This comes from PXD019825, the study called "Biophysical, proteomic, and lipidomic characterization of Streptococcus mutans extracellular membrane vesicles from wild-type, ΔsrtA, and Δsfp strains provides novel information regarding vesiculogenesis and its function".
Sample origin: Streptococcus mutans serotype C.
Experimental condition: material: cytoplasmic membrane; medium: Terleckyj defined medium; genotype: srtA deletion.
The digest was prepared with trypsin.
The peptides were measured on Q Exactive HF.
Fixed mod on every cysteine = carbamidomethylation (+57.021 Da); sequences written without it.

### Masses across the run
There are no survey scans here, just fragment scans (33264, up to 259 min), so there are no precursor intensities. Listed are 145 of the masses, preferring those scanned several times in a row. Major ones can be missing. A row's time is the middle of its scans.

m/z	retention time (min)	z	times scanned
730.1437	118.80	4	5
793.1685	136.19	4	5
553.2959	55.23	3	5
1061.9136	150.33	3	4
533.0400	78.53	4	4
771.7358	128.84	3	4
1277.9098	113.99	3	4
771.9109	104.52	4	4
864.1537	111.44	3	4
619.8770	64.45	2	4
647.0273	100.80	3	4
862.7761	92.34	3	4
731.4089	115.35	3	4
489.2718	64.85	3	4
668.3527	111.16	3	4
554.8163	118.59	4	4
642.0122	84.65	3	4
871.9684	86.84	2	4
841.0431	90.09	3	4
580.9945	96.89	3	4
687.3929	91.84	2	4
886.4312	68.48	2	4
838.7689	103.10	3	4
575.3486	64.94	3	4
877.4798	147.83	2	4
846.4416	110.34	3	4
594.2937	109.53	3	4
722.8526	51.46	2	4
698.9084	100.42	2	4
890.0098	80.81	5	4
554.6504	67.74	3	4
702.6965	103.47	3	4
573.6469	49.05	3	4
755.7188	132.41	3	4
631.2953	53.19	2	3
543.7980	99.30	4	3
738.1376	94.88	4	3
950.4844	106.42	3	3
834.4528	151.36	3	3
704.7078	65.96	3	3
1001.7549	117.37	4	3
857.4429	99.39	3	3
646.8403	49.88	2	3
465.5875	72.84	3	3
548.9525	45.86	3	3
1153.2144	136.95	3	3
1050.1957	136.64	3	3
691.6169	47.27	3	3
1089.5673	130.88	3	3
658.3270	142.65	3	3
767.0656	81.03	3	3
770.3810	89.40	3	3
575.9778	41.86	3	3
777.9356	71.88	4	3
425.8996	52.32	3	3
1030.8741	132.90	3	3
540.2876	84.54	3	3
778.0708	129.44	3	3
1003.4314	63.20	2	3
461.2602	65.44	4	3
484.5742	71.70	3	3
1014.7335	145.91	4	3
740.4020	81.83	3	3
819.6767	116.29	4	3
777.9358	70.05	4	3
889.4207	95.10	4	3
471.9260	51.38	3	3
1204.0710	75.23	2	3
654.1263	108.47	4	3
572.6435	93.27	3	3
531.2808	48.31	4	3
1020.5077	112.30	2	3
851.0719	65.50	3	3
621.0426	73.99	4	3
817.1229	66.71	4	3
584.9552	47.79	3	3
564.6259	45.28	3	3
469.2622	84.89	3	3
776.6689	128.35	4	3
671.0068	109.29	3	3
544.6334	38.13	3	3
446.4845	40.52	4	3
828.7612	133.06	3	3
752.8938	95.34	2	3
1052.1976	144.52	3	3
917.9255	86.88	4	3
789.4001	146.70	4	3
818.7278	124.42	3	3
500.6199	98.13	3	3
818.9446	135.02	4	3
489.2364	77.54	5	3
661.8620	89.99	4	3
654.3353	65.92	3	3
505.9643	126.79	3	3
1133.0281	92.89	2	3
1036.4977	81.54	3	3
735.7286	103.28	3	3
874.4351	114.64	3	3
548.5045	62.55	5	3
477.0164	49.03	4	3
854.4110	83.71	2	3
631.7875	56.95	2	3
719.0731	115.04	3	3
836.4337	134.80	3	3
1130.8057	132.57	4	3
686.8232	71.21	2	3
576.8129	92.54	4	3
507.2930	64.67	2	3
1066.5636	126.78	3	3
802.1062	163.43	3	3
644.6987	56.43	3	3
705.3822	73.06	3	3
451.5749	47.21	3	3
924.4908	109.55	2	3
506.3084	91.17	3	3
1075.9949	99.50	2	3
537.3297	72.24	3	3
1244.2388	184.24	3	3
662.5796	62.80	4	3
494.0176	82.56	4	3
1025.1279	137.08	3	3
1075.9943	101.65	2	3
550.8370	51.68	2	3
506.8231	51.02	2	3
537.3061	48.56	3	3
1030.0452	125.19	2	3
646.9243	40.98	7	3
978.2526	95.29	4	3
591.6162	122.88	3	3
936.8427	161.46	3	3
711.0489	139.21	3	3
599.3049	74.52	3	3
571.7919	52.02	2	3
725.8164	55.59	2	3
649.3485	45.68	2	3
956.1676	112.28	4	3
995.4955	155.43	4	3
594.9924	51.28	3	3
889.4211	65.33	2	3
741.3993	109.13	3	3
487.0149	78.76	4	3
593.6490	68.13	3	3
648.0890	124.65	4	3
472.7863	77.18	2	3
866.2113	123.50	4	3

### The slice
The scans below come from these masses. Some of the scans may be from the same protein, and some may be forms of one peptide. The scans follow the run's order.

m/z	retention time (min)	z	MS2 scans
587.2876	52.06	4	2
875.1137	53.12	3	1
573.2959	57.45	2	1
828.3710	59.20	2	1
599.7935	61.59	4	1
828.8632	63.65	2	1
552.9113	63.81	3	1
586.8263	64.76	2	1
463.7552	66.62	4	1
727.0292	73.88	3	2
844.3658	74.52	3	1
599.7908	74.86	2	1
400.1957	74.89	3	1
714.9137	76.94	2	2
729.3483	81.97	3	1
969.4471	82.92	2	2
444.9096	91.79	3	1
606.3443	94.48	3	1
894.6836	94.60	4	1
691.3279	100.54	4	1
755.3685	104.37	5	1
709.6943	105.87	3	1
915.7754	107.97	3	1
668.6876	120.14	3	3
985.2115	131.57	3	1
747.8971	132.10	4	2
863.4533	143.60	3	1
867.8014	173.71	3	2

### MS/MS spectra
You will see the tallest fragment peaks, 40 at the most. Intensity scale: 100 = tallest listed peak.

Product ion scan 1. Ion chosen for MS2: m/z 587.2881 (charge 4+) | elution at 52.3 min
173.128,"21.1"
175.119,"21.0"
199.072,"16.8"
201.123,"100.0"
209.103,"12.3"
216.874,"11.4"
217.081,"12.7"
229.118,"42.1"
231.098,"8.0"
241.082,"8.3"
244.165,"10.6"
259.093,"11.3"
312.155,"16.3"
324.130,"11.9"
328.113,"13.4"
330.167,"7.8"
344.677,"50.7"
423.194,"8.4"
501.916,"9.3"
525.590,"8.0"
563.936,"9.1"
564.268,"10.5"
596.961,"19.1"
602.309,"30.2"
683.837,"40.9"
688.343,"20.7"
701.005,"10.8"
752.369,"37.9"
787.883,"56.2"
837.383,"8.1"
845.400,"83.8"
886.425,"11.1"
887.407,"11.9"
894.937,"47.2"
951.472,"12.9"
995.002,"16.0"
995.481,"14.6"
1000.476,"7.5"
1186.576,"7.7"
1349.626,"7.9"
Proposed sequence: VEESLVDAHYSVLTDNRNER
Reliability: high
Peak assignments: y1 (175.119); int. ES-H2O (199.072); a2 (201.123); int. AH (209.103); int. ES (217.081); b2 (229.118); int. EE-CO (231.098); int. EE-H2O (241.082); int. EE (259.093); int. DAH (324.130); a3 (330.167); y5 2+ (344.677); y12 3+ (501.916); y13 3+ (525.590); y14 3+ (563.936); y14 3+ iso1 (564.268); y15 3+ (596.961); y10 2+ (602.309); y11 2+ (683.837); y5 (688.343); y12 2+ (752.369); y13 2+ (787.883); y14 2+ (845.400); y7-H2O (886.425); y7-NH3 (887.407); y15 2+ (894.937); y16 2+ (951.472); y17 2+ (995.002); y8-NH3 (1000.476); y10-NH3 (1186.576); y11-NH3 (1349.626)

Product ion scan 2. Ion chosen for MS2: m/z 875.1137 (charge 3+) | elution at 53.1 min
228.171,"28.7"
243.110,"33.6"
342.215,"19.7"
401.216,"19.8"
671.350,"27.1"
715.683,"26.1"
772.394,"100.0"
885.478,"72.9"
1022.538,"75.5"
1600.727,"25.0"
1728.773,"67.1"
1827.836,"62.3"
Proposed sequence: VKNIGNAVVGANEDGYHLTGVNPER
Reliability: fairly high
Peak assignments: b2 (228.171); int. GNA (243.110); b3 (342.215); y3 (401.216); y6 (671.350); y7 (772.394); y8 (885.478); y9 (1022.538); y14 (1600.727); y16 (1728.773); y17 (1827.836)

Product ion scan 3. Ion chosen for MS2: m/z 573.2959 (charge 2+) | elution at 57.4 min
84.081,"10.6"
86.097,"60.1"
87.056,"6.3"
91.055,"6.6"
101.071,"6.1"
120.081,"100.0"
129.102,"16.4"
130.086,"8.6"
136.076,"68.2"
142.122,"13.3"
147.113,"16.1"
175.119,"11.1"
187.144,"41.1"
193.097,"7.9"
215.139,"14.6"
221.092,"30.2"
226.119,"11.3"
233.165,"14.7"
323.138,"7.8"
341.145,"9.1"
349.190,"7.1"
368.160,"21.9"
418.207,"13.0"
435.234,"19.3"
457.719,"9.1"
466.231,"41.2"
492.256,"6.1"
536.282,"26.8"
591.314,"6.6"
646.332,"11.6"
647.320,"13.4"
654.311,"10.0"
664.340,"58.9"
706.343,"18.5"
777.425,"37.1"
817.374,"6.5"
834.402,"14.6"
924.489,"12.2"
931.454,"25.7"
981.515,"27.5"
Proposed sequence: LTPQDLEAMK
Reliability: high
Peak assignments: Imm-K-NH3 (84.081); Imm-L/I (86.097); Imm-Q (101.071); y1-H2O (129.102); y1-NH3 (130.086); y1 (147.113); a2 (187.144); b2 (215.139); int. PQD (341.145); y3 (349.190); y8-NH3 2+ (457.719); y8 2+ (466.231); y5 (591.314); int. PQDLEA (654.311); y6 (706.343); y7-NH3 (817.374); y7 (834.402); y8 (931.454)
Likely interfering peptide: YGFIQTPYR (2+), giving y1 (175.119); b2 (221.092); b3 (368.160); y3 (435.234); y4 (536.282); y5 (664.340); y6 (777.425); y7 (924.489); y8 (981.515)

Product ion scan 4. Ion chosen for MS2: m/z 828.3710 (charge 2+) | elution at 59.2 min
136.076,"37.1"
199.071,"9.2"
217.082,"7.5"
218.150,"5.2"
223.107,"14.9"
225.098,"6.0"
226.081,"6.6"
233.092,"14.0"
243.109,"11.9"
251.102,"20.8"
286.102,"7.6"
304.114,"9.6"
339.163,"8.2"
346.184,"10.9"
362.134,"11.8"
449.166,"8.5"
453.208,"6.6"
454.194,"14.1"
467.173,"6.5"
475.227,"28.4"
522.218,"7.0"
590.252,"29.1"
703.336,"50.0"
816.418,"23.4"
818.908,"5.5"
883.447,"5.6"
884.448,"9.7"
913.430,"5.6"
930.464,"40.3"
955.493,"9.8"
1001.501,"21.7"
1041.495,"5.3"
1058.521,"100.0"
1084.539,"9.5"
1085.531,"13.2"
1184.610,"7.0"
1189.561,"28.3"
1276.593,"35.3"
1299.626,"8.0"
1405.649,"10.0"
Proposed sequence: YSESMGANILDENGR
Reliability: high
Peak assignments: Imm-Y (136.076); int. SE-H2O (199.071); int. SE (217.082); a2 (223.107); b2-H2O (233.092); int. GAN (243.109); b2 (251.102); int. SES-H2O (286.102); int. SES (304.114); y3 (346.184); b3-H2O (362.134); b4-H2O (449.166); b4 (467.173); y4 (475.227); y5 (590.252); y6 (703.336); y7 (816.418); y8-NH3 (913.430); y8 (930.464); y9 (1001.501); y10-NH3 (1041.495); y10 (1058.521); y11 (1189.561); y12 (1276.593)

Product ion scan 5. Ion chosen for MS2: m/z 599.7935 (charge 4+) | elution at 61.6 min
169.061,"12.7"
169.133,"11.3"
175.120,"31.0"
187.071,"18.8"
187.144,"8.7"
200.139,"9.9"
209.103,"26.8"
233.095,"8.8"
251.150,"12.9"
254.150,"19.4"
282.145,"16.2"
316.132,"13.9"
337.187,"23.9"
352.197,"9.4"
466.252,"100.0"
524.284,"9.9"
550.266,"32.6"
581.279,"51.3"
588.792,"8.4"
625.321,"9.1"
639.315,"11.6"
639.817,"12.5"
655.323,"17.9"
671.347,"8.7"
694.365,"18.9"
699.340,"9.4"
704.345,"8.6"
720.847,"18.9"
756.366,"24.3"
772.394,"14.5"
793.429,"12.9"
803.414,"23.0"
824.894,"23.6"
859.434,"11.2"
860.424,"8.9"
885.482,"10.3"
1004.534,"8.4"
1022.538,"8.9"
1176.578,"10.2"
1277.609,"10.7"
Against scan 2, the neutral mass is about 227.17 Da lighter. Recurring here: scan 2's y6, y7, y8 and y9.
Proposed sequence: NIGNAVVGANEDGYHLTGVNPER
Reliability: low
Peak assignments: y1 (175.120); a2 (200.139); y6 (671.347); y7 (772.394); y8 (885.482); y9-H2O (1004.534); y9 (1022.538)

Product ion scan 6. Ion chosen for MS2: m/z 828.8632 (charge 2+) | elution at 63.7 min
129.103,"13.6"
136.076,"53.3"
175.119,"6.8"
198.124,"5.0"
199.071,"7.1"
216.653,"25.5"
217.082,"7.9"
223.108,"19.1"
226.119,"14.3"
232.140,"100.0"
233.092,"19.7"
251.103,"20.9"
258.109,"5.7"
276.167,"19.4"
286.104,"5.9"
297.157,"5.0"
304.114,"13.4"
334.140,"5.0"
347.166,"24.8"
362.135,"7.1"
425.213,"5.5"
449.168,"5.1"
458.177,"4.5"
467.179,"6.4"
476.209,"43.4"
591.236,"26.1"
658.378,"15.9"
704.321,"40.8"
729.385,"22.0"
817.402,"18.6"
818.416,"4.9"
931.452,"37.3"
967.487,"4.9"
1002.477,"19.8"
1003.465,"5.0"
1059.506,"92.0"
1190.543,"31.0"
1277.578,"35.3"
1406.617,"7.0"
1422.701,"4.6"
Compared with scan 4, this peptide measures about 0.98 Da heavier. The peaks in common include scan 4's b2 and b4. Shifted by that mass: scan 4's y3 to 347.166, y4 to 476.209, y5 to 591.236, y6 to 704.321, y7 to 817.402.
Proposed sequence: YSESMGANILDEN(+0.98)GR
Reliability: high
Peak assignments: Imm-Y (136.076); y1 (175.119); int. SE-H2O (199.071); int. SE (217.082); a2 (223.108); y2 (232.140); b2-H2O (233.092); b2 (251.103); int. SES-H2O (286.104); int. SES (304.114); y3 (347.166); b3-H2O (362.135); b4-H2O (449.168); b4 (467.179); y4 (476.209); y5 (591.236); y6 (704.321); y7 (817.402); y8 (931.452); y9 (1002.477); y10 (1059.506); y11 (1190.543); y12 (1277.578); y13 (1406.617)

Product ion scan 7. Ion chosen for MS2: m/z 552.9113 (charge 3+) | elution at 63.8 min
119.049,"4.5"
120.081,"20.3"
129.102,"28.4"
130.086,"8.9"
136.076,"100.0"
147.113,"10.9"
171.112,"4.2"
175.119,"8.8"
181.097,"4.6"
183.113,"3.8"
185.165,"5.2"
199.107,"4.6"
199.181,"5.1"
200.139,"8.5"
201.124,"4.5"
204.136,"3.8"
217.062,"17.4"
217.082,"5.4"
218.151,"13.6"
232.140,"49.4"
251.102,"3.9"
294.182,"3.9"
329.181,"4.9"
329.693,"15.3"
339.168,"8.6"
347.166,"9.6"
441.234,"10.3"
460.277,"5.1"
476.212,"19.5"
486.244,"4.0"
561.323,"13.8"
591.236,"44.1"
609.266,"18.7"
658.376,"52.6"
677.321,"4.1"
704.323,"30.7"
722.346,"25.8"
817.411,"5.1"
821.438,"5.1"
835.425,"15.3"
The same neutral mass as scan 6, in a different charge state and at about the same time. The peaks in common include scan 6's b2, y1, y2, y3, y4, y5, y6 and y7.
Proposed sequence: YSESMGANILDEN(+0.98)GR
Reliability: high
Peak assignments: Imm-Y (136.076); y1 (175.119); int. SE (217.082); y2 (232.140); b2 (251.102); y3 (347.166); y4 (476.212); y5 (591.236); y6 (704.323); y7 (817.411)

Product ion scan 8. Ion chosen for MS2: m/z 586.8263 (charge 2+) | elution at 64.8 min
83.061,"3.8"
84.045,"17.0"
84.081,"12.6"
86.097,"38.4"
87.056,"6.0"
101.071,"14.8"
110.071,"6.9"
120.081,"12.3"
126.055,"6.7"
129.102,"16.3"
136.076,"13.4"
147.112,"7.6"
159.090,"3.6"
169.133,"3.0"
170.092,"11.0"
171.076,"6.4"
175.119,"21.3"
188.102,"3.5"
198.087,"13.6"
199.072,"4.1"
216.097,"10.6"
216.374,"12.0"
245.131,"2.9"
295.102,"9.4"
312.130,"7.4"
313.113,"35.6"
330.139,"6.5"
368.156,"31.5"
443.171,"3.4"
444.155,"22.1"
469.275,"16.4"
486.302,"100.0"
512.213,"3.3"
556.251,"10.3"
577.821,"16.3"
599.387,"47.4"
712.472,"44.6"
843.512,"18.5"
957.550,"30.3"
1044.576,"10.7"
Proposed sequence: QSNMLIPTLR
Reliability: high
Peak assignments: Imm-Q-NH3 (84.045); Imm-L/I (86.097); Imm-N (87.056); a1 (101.071); y1 (175.119); a2 (188.102); b2-H2O (198.087); b2-NH3 (199.072); b2 (216.097); int. ML (245.131); b3-H2O (312.130); b3-NH3 (313.113); b3 (330.139); b4-H2O (443.171); b4-NH3 (444.155); y4-NH3 (469.275); y4 (486.302); b5-H2O (556.251); precursor-H2O 2+ (577.821); y5 (599.387); y6 (712.472); y7 (843.512); y8 (957.550); y9 (1044.576)

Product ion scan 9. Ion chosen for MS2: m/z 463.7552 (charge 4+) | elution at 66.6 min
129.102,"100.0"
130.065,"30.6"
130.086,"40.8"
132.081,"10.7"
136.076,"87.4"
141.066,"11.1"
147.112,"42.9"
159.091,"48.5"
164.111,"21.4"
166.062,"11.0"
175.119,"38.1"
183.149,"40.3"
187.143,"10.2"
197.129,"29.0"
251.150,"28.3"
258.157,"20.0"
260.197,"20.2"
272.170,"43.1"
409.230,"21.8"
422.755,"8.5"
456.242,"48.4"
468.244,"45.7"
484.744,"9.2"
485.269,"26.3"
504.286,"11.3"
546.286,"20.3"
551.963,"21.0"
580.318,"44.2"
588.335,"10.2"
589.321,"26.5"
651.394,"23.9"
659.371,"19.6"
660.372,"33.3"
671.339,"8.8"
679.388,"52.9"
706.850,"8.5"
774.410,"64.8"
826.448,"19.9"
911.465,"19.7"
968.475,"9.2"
Proposed sequence: ELKDQTIIHWDNVIK
Reliability: fairly high
Peak assignments: y1-H2O (129.102); y1-NH3 (130.086); y1 (147.112); Imm-W (159.091); y2 (260.197); y7 2+ (456.242); b4-H2O (468.244); int. LKDQ (485.269); y5 (588.335); y6 (774.410); y7 (911.465)

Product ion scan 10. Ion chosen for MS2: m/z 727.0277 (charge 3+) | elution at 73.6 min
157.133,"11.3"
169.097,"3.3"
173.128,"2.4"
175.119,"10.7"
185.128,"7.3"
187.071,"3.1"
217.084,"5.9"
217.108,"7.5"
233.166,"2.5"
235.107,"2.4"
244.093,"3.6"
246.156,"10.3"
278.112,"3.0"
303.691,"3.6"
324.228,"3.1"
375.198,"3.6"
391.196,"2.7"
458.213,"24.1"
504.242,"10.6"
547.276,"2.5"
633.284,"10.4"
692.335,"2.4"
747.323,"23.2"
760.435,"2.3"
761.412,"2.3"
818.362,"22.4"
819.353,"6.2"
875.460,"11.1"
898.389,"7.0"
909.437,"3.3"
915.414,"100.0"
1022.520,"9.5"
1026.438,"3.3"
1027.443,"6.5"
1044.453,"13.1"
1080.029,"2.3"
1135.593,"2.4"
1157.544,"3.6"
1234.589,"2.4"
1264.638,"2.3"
Proposed sequence: LKNYLGADFLEPANEEEAR
Reliability: high
Peak assignments: int. PA (169.097); y1 (175.119); int. AD (187.071); int. NE (244.093); y2 (246.156); int. NY (278.112); y3 (375.198); int. NYL (391.196); y8 2+ (458.213); y4 (504.242); y5 (633.284); y6 (747.323); b7 (760.435); y7 (818.362); b8 (875.460); y8-NH3 (898.389); y8 (915.414); b9 (1022.520); y9-H2O (1026.438); y9-NH3 (1027.443); y9 (1044.453); b10 (1135.593); y10 (1157.544); b11 (1264.638)

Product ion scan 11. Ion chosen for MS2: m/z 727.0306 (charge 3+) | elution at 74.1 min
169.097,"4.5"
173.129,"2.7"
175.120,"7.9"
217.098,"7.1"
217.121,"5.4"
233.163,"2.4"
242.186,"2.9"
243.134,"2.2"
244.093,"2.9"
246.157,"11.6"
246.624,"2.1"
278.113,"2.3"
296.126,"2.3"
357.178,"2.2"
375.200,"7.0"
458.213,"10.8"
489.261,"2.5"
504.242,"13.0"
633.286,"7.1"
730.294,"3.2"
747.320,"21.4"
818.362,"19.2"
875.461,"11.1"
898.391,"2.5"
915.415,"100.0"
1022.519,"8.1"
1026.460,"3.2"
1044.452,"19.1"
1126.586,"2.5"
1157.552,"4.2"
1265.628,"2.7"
The same precursor as scan 10. Shared peaks include that scan's y4, y5, y6, y7, y8, y8 2+, y9 and y10.
Proposed sequence: LKNYLGADFLEPANEEEAR
Reliability: high
Peak assignments: int. PA (169.097); y1 (175.120); b2 (242.186); int. LE (243.134); int. NE (244.093); y2 (246.157); int. NY (278.113); int. LGAD (357.178); y3 (375.200); y8 2+ (458.213); y4 (504.242); y5 (633.286); y6-NH3 (730.294); y6 (747.320); y7 (818.362); b8 (875.461); y8-NH3 (898.391); y8 (915.415); b9 (1022.519); y9-H2O (1026.460); y9 (1044.452); y10 (1157.552)

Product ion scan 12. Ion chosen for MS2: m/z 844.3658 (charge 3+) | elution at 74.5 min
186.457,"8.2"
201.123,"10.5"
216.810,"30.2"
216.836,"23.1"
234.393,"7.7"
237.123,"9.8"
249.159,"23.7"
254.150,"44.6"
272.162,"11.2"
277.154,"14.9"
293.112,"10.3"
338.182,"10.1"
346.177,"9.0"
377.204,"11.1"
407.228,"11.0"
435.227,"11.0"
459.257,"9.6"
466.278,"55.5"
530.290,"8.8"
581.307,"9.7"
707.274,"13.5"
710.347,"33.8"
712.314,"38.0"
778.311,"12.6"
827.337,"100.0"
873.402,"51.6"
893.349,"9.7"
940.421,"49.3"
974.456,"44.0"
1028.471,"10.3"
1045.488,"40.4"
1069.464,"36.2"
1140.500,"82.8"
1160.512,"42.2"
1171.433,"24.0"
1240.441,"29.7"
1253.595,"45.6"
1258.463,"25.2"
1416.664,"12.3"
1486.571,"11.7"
Proposed sequence: DGYSFHADYDSLDATYEDYRK
Reliability: fairly high
Peak assignments: y3 (466.278); y4 (581.307); b6 (707.274); y5 (710.347); b7 (778.311); y6 (873.402); b8 (893.349); y7 (974.456); y8-NH3 (1028.471); y8 (1045.488); y9 (1160.512); b10 (1171.433); b11-H2O (1240.441); b11 (1258.463); b13 (1486.571)

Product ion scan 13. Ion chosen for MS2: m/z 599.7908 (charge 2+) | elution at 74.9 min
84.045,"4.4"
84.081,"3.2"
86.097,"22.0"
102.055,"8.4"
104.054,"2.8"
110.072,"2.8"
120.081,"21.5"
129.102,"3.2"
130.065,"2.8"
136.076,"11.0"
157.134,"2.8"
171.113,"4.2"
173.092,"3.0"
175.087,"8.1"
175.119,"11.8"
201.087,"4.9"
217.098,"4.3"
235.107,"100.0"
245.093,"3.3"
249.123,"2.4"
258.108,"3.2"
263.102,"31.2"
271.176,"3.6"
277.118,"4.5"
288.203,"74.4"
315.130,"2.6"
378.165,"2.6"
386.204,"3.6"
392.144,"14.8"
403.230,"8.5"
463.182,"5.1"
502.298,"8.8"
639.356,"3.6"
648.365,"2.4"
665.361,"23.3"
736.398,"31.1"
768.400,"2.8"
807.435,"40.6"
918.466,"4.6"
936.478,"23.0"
Proposed sequence: DFEAAYVDIR
Reliability: high
Peak assignments: Imm-E-H2O (84.045); Imm-L/I (86.097); Imm-E (102.055); Imm-F (120.081); Imm-Y (136.076); int. EA-CO (173.092); y1 (175.119); int. EA (201.087); a2 (235.107); b2-H2O (245.093); int. FE-CO (249.123); b2 (263.102); y2-NH3 (271.176); int. FE (277.118); y2 (288.203); int. YVD (378.165); y3-NH3 (386.204); b3 (392.144); y3 (403.230); b4 (463.182); y4 (502.298); y5 (665.361); y6 (736.398); y7 (807.435); y8-H2O (918.466); y8 (936.478)

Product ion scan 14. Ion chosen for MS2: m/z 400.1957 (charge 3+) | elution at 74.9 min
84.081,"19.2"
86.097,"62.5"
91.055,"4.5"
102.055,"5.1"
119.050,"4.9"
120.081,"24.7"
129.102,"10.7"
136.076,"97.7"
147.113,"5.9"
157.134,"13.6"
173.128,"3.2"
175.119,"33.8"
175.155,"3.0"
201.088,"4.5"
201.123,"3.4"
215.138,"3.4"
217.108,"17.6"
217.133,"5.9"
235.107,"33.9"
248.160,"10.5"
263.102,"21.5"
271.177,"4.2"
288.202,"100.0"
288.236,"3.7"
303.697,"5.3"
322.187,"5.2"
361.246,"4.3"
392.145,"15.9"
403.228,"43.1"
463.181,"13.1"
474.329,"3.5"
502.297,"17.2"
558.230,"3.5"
The same neutral mass as scan 13, in a different charge state and at about the same time. Shared peaks include scan 13's b2, b3, b4, y1, y2, y3 and y4.
Proposed sequence: DFEAAYVDIR
Reliability: high
Peak assignments: Imm-L/I (86.097); Imm-E (102.055); Imm-F (120.081); Imm-Y (136.076); y1 (175.119); int. EA (201.088); a2 (235.107); b2 (263.102); y2-NH3 (271.177); y2 (288.202); b3 (392.145); y3 (403.228); b4 (463.181); y4 (502.297)

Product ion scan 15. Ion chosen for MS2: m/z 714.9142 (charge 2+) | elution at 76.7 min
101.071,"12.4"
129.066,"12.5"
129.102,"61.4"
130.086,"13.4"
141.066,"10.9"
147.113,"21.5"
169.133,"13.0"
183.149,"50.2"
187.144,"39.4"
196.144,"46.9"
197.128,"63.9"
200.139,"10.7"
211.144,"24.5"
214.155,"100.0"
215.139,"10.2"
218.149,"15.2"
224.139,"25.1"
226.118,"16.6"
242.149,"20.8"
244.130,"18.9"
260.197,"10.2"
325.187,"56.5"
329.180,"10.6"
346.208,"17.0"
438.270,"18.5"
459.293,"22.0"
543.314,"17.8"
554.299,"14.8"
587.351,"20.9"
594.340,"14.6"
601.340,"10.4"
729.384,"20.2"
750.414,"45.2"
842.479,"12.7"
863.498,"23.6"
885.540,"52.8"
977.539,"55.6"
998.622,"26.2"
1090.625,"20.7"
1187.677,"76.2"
Proposed sequence: QLPLNLYQIQAK
Reliability: high
Peak assignments: a1 (101.071); y1-H2O (129.102); y1-NH3 (130.086); y1 (147.113); int. LP-CO (183.149); y2-H2O (200.139); int. LP (211.144); a2 (214.155); y2 (218.149); b2-H2O (224.139); b2 (242.149); int. PLN (325.187); y3-NH3 (329.180); y3 (346.208); int. LPLN (438.270); y4 (459.293); y5 (587.351); y10 2+ (594.340); y6 (750.414); b7 (842.479); y7 (863.498); y8 (977.539); y9 (1090.625); y10 (1187.677)

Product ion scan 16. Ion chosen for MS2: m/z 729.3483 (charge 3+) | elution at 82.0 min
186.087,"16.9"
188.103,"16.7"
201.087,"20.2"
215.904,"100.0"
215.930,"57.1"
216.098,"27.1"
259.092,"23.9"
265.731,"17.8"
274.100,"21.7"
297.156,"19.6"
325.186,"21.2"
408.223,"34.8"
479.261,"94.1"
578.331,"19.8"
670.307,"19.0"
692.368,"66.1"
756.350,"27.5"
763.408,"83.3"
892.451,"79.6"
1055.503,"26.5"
Proposed sequence: NTVSEGVSVEEYEANVANFK
Reliability: fairly high
Peak assignments: int. AN (186.087); a2 (188.103); int. EA (201.087); b2 (216.098); int. EE (259.092); int. SEG (274.100); b3-H2O (297.156); y3 (408.223); y4 (479.261); y5 (578.331); b7-NH3 (670.307); y6 (692.368); b8-H2O (756.350); y7 (763.408); y8 (892.451); y9 (1055.503)

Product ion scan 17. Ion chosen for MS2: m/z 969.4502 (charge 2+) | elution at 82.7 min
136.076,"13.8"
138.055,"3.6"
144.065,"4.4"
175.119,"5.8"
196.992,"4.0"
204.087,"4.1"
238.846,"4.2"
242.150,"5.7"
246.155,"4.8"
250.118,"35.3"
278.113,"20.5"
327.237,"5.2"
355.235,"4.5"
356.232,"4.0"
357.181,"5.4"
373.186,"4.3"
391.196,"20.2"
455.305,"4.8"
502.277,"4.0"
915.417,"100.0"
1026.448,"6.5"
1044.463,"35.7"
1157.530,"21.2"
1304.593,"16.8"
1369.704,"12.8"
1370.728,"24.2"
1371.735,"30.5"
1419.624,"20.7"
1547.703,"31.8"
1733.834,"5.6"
Against scan 10, this peptide measures about 241.18 Da lighter. Shared peaks include scan 10's y1, y2, y8, y9 and y10.
Proposed sequence: NYLGADFLEPANEEEAR
Reliability: high
Peak assignments: Imm-Y (136.076); y1 (175.119); int. LGA (242.150); y2 (246.155); a2 (250.118); b2 (278.113); b3-H2O (373.186); b3 (391.196); y8 (915.417); y9-H2O (1026.448); y9 (1044.463); y10 (1157.530); y11 (1304.593); y12 (1419.624); y14 (1547.703)

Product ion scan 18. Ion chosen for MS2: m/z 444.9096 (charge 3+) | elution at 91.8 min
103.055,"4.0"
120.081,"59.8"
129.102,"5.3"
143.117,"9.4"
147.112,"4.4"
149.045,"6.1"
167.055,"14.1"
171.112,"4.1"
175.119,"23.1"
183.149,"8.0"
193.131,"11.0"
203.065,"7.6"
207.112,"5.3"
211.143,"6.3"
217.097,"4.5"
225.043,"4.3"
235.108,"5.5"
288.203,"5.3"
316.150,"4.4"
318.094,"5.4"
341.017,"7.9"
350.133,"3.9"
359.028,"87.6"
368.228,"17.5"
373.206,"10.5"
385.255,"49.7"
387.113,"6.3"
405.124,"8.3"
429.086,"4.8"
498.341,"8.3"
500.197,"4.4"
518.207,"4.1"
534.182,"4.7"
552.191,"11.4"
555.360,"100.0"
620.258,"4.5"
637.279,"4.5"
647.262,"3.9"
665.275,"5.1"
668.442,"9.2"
Proposed sequence: FSDSDLIGLPIR
Reliability: high
Peak assignments: Imm-F (120.081); int. IG-CO (143.117); int. IG (171.112); y1 (175.119); int. LP-CO (183.149); y3 2+ (193.131); int. SD (203.065); a2 (207.112); int. LP (211.143); b2-H2O (217.097); b2 (235.108); y2 (288.203); int. SDL (316.150); int. DSD (318.094); b3 (350.133); y3-NH3 (368.228); y3 (385.255); int. SDSD (405.124); y4 (498.341); b5-H2O (534.182); b5 (552.191); y5 (555.360); a6 (637.279); b6-H2O (647.262); b6 (665.275); y6 (668.442)

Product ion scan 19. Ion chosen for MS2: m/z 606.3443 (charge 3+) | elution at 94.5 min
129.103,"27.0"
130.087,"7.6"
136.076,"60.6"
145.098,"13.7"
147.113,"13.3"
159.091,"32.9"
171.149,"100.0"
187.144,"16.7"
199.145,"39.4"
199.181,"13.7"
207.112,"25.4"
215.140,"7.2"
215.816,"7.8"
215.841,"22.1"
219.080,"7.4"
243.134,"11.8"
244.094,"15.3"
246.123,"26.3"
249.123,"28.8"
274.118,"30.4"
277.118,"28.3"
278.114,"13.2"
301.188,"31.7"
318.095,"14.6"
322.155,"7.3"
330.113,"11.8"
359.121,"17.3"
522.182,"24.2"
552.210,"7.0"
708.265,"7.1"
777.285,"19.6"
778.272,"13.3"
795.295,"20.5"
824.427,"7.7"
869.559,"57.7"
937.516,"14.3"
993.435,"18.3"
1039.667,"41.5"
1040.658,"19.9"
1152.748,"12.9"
Against scan 18, this peptide measures about 484.30 Da heavier. Shifted by that mass: that scan's y3 to 869.559 (y8 here), y5 to 1039.667 (y10 here), y6 to 1152.748 (y11 here).
Proposed sequence: FSDSDLIGLPIRVTVGK
Reliability: fairly high
Peak assignments: y1-H2O (129.103); y1-NH3 (130.087); y1 (147.113); a2 (207.112); y8 (869.559); y10 (1039.667); y11 (1152.748)

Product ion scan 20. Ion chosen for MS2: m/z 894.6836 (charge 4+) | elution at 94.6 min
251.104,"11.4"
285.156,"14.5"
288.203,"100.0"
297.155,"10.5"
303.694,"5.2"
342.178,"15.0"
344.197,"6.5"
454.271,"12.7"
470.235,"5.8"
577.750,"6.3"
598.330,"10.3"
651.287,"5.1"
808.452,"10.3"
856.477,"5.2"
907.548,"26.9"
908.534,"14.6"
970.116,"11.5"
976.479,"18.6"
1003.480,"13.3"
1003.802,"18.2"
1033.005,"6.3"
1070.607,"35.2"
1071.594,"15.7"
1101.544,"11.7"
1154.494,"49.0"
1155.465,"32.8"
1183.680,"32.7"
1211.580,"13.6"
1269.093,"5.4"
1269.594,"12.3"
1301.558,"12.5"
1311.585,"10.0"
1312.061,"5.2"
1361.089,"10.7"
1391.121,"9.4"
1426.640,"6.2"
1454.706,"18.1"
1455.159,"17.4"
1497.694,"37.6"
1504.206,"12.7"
Proposed sequence: NIGNAVVGANEDGYHLTGVNPERDFEAAYVDIR
Reliability: fairly high
Peak assignments: b3 (285.156); y2 (288.203); int. GNAV (342.178); b5 (470.235); y26 3+ (970.116); y17 2+ (976.479); y18 2+ (1033.005); y19 2+ (1101.544); b13 (1211.580); y22 2+ (1269.093); y22 2+ iso1 (1269.594); y27 2+ (1504.206)

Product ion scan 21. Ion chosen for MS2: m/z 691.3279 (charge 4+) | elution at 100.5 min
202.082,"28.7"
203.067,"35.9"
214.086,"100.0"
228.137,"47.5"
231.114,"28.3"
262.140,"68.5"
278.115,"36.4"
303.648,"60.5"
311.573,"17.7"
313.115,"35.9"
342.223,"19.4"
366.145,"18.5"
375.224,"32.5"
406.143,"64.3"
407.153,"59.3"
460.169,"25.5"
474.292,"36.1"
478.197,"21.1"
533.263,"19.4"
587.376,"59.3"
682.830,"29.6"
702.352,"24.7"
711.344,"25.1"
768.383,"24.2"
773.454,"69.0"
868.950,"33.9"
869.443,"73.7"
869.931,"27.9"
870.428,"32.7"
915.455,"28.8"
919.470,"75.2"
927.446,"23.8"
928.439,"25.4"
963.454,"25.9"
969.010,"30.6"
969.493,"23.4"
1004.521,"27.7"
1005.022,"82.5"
Proposed sequence: DSQEFM(+15.99)AVTPDRTDLEHWLVLDK selected as M+1
Reliability: very low
Lower-ranked matches: DSQ(+0.98)EFM(+15.99)AVTPDRTDLEHWLVLDK (very low)
Peak assignments, taking the likeliest candidate: b2 (203.067); y2 (262.140); b3-H2O (313.115); y3 (375.224); b4 (460.169); y4 (474.292); y5 (587.376); y6 (773.454); y14 2+ (868.950); y15 2+ (919.470); y16 2+ (969.010); y17 2+ (1004.521); y17 2+ iso1 (1005.022)

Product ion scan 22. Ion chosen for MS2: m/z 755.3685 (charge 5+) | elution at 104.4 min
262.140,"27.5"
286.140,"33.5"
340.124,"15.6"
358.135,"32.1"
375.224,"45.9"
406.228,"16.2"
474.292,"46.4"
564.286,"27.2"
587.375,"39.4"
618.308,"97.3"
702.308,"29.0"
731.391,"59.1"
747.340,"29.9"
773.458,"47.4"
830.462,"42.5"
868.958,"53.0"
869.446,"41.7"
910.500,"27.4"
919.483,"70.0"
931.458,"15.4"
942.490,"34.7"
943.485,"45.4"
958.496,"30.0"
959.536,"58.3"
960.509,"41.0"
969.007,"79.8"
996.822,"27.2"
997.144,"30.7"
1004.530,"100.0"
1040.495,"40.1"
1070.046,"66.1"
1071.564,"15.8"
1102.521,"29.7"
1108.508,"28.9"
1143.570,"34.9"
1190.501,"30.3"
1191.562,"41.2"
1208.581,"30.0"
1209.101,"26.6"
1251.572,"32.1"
Proposed sequence: AIIGDGGAMGGKDSQEFMAVTPDRTDLEHWLVLDK
Reliability: fairly high
Peak assignments: y2 (262.140); int. IGD (286.140); y3 (375.224); y4 (474.292); y5 (587.375); y6 (773.458); y14 2+ (868.958); y7 (910.500); y15 2+ (919.483); y16-NH3 2+ (960.509); y16 2+ (969.007); y17 2+ (1004.530); y18 2+ (1070.046); y19 2+ (1143.570)

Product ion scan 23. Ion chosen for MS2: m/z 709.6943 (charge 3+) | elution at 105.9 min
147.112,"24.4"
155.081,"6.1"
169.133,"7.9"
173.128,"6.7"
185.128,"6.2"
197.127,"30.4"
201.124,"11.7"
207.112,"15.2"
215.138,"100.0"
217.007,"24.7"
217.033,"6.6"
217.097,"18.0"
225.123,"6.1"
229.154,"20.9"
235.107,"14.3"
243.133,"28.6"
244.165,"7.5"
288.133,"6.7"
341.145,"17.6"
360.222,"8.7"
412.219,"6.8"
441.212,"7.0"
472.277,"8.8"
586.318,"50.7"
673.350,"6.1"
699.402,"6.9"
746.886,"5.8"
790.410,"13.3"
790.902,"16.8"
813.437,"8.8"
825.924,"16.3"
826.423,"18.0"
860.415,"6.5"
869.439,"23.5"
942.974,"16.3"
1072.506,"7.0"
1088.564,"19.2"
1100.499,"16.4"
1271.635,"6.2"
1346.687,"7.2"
Proposed sequence: no reliable match

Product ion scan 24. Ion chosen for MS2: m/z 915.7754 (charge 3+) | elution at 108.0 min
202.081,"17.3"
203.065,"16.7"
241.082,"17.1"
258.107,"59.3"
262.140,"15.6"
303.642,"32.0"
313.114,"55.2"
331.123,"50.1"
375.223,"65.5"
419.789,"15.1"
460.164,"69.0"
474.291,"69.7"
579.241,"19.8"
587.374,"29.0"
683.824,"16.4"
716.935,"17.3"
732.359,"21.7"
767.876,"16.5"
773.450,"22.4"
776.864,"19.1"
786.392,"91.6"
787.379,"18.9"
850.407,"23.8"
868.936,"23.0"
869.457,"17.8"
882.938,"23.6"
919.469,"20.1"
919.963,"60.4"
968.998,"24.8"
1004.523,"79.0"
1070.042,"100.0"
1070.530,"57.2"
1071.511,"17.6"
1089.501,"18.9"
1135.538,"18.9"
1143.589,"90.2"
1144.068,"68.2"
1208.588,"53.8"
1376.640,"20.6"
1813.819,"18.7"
Against scan 22, this peptide measures about 1027.50 Da lighter. Recurring here: that scan's y4, y5, y6, y15 2+, y16 2+, y17 2+, y18 2+ and y19 2+.
Proposed sequence: DSQEFMAVTPDRTDLEHWLVLDK
Reliability: high
Peak assignments: b2 (203.065); int. QE (258.107); y2 (262.140); b3-H2O (313.114); b3 (331.123); y3 (375.223); b4 (460.164); y4 (474.291); y5 (587.374); y6 (773.450); y14 2+ (868.936); y15 2+ (919.469); y16 2+ (968.998); y17 2+ (1004.523); y18 2+ (1070.042); y19 2+ (1143.589)

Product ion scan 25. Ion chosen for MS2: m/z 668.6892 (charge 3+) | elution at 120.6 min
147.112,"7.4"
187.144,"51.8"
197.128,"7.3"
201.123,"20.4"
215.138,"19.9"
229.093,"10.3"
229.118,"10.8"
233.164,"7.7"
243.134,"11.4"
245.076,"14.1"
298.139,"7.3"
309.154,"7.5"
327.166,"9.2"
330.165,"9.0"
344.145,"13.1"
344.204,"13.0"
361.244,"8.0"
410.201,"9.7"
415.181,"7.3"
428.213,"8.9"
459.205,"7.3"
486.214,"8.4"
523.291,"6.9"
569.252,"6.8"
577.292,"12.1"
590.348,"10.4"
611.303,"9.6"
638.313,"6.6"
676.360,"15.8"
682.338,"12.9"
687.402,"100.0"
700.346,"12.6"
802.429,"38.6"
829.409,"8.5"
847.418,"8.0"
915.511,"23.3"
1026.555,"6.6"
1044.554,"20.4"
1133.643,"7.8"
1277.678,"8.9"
Proposed sequence: TIDEVAAFLEIDPTQTIK
Reliability: high
Peak assignments: y1 (147.112); a2 (187.144); b2-H2O (197.128); int. ID-CO (201.123); b2 (215.138); int. ID (229.118); int. LE (243.134); int. DE (245.076); int. PTQ-H2O (309.154); int. PTQ (327.166); b3 (330.165); int. DEV (344.145); y6 2+ (344.204); y3 (361.244); int. DEVA (415.181); int. PTQT (428.213); b4 (459.205); y5 (590.348); b6-H2O (611.303); b7-H2O (682.338); y6 (687.402); b7 (700.346); y7 (802.429); b8-H2O (829.409); b8 (847.418); y8 (915.511); y9 (1044.554)

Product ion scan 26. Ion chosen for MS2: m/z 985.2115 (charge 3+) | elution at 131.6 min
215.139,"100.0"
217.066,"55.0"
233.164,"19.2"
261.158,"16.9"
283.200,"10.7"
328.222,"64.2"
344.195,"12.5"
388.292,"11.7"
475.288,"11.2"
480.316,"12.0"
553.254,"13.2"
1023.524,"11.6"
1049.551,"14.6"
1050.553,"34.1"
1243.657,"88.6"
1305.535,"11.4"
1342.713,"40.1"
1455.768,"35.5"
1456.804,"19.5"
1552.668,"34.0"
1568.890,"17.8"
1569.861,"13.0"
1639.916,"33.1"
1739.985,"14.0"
Proposed sequence: TLLFIADDEPVVALLVGNDQVNEVKLK selected as M+1
Reliability: fairly high
Peak assignments: b2 (215.139); int. LF-CO (233.164); int. LF (261.158); b3 (328.222); y3 (388.292); b4 (475.288); int. PVVAL (480.316); y11 (1243.657); y12 (1342.713); y14 (1568.890); y15 (1639.916)

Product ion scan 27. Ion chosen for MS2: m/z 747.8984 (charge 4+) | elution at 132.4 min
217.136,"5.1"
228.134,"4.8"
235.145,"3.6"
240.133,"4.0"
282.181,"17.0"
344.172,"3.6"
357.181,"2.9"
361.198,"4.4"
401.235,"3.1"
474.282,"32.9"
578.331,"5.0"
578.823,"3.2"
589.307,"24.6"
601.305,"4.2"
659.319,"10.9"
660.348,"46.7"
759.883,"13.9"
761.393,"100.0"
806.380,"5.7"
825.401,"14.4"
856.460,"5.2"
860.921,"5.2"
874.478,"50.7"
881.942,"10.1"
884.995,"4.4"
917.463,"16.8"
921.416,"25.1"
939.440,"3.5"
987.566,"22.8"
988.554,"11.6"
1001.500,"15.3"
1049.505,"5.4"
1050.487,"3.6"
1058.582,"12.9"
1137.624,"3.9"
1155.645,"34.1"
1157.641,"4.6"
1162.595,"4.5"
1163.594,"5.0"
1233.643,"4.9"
Proposed sequence: IMREEFDKIGAVEMLAPALLTADLWR
Reliability: high
Peak assignments: a2 (217.136); int. GAV (228.134); int. APA (240.133); int. LAP (282.181); y2-NH3 (344.172); y2 (361.198); b3 (401.235); y3 (474.282); y10 2+ (578.331); y4 (589.307); b10-H2O 2+ (601.305); b5 (659.319); y5 (660.348); b13 2+ (759.883); y6 (761.393); b6 (806.380); b14 2+ (825.401); y7-H2O (856.460); y7 (874.478); b15 2+ (881.942); b16 2+ (917.463); b7 (921.416); y8 (987.566); b18 2+ (1001.500); b8 (1049.505); y9 (1058.582); y10-H2O (1137.624); y10 (1155.645); b9 (1162.595); b9 iso1 (1163.594)

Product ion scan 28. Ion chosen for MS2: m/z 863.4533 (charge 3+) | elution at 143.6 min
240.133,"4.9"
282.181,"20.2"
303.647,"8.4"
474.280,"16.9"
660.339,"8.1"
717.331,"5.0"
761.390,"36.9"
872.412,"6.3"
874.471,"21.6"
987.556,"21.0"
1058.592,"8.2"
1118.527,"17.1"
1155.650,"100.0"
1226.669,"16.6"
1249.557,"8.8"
Compared with scan 27, this peptide measures about 400.23 Da lighter. Shared peaks include scan 27's y3, y5, y6, y7, y8, y9 and y10.
Proposed sequence: EEFDKIGAVEMLAPALLTADLWR
Reliability: fairly high
Peak assignments: int. APA (240.133); int. LAP (282.181); y3 (474.280); y5 (660.339); y6 (761.390); b8-H2O (872.412); y7 (874.471); y8 (987.556); y9 (1058.592); b10 (1118.527); y10 (1155.650); y11 (1226.669); b11 (1249.557)

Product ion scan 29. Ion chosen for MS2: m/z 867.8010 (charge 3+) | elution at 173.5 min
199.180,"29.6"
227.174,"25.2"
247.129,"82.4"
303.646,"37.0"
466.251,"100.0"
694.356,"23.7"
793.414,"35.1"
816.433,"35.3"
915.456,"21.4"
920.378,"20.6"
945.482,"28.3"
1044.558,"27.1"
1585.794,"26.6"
Proposed sequence: IKSTGDTIEVNAENLLETLSILID
Reliability: low
Peak assignments: int. LL-CO (199.180); int. LL (227.174); y2 (247.129); b15 2+ (793.414); b8 (816.433); b9 (945.482); b10 (1044.558); b15 (1585.794)

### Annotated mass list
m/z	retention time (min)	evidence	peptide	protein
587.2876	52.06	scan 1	VEESLVDAHYSVLTDNRNER	proS
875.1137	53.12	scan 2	VKNIGNAVVGANEDGYHLTGVNPER	proS
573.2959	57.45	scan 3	LTPQDLEAMK	Transcriptional regulator (A0A0H5BB73)
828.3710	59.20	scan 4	YSESMGANILDENGR	proS
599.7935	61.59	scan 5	NIGNAVVGANEDGYHLTGVNPER (uncertain)	proS, if the peptide is right
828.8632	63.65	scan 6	YSESMGANILDEN(+0.98)GR	proS
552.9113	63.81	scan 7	YSESMGANILDEN(+0.98)GR	proS
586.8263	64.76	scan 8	QSNMLIPTLR	proS
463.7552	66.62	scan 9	ELKDQTIIHWDNVIK	Transcriptional regulator (A0A0H5BB73)
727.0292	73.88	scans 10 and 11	LKNYLGADFLEPANEEEAR	proS
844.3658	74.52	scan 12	DGYSFHADYDSLDATYEDYRK	proS
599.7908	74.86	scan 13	DFEAAYVDIR	proS
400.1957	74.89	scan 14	DFEAAYVDIR	proS
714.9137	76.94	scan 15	QLPLNLYQIQAK	proS
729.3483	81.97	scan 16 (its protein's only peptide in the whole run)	NTVSEGVSVEEYEANVANFK	Bacteriocin transport accessory protein (Q8DSA4) (rests on one peptide)
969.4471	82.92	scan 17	NYLGADFLEPANEEEAR	proS
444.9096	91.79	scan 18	FSDSDLIGLPIR	proS
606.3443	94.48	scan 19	FSDSDLIGLPIRVTVGK	proS
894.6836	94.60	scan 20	NIGNAVVGANEDGYHLTGVNPERDFEAAYVDIR	proS
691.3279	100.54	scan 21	DSQEFM(+15.99)AVTPDRTDLEHWLVLDK selected as M+1 (only a guess)	proS, if the peptide is right
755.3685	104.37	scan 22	AIIGDGGAMGGKDSQEFMAVTPDRTDLEHWLVLDK	proS
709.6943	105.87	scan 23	unlabelled	-
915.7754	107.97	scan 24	DSQEFMAVTPDRTDLEHWLVLDK	proS
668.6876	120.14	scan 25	TIDEVAAFLEIDPTQTIK	proS
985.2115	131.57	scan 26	TLLFIADDEPVVALLVGNDQVNEVKLK selected as M+1	proS
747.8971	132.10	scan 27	IMREEFDKIGAVEMLAPALLTADLWR	proS
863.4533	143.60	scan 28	EEFDKIGAVEMLAPALLTADLWR	proS
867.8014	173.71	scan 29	IKSTGDTIEVNAENLLETLSILID (uncertain)	proS, if the peptide is right

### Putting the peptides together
- Scans 1, 2, 4, 6, 7, 8, 10, 11, 12, 13, 14, 15, 17, 18, 19, 20, 22, 24, 25, 26, 27 and 28: 18 peptides of Proline--tRNA ligase (proS, Q8DSJ9). These scans cover residues 3-12, 56-81, 127-138, 159-179, 194-228, 300-361, 388-422, 455-469, 542-561 and 566-582 of its 616 residues. Scans 5, 21 and 29 may belong here too.
- Scans 3 and 9: 2 peptides of Transcriptional regulator (A0A0H5BB73). These scans cover residues 6-15 and 154-168 of its 297 residues.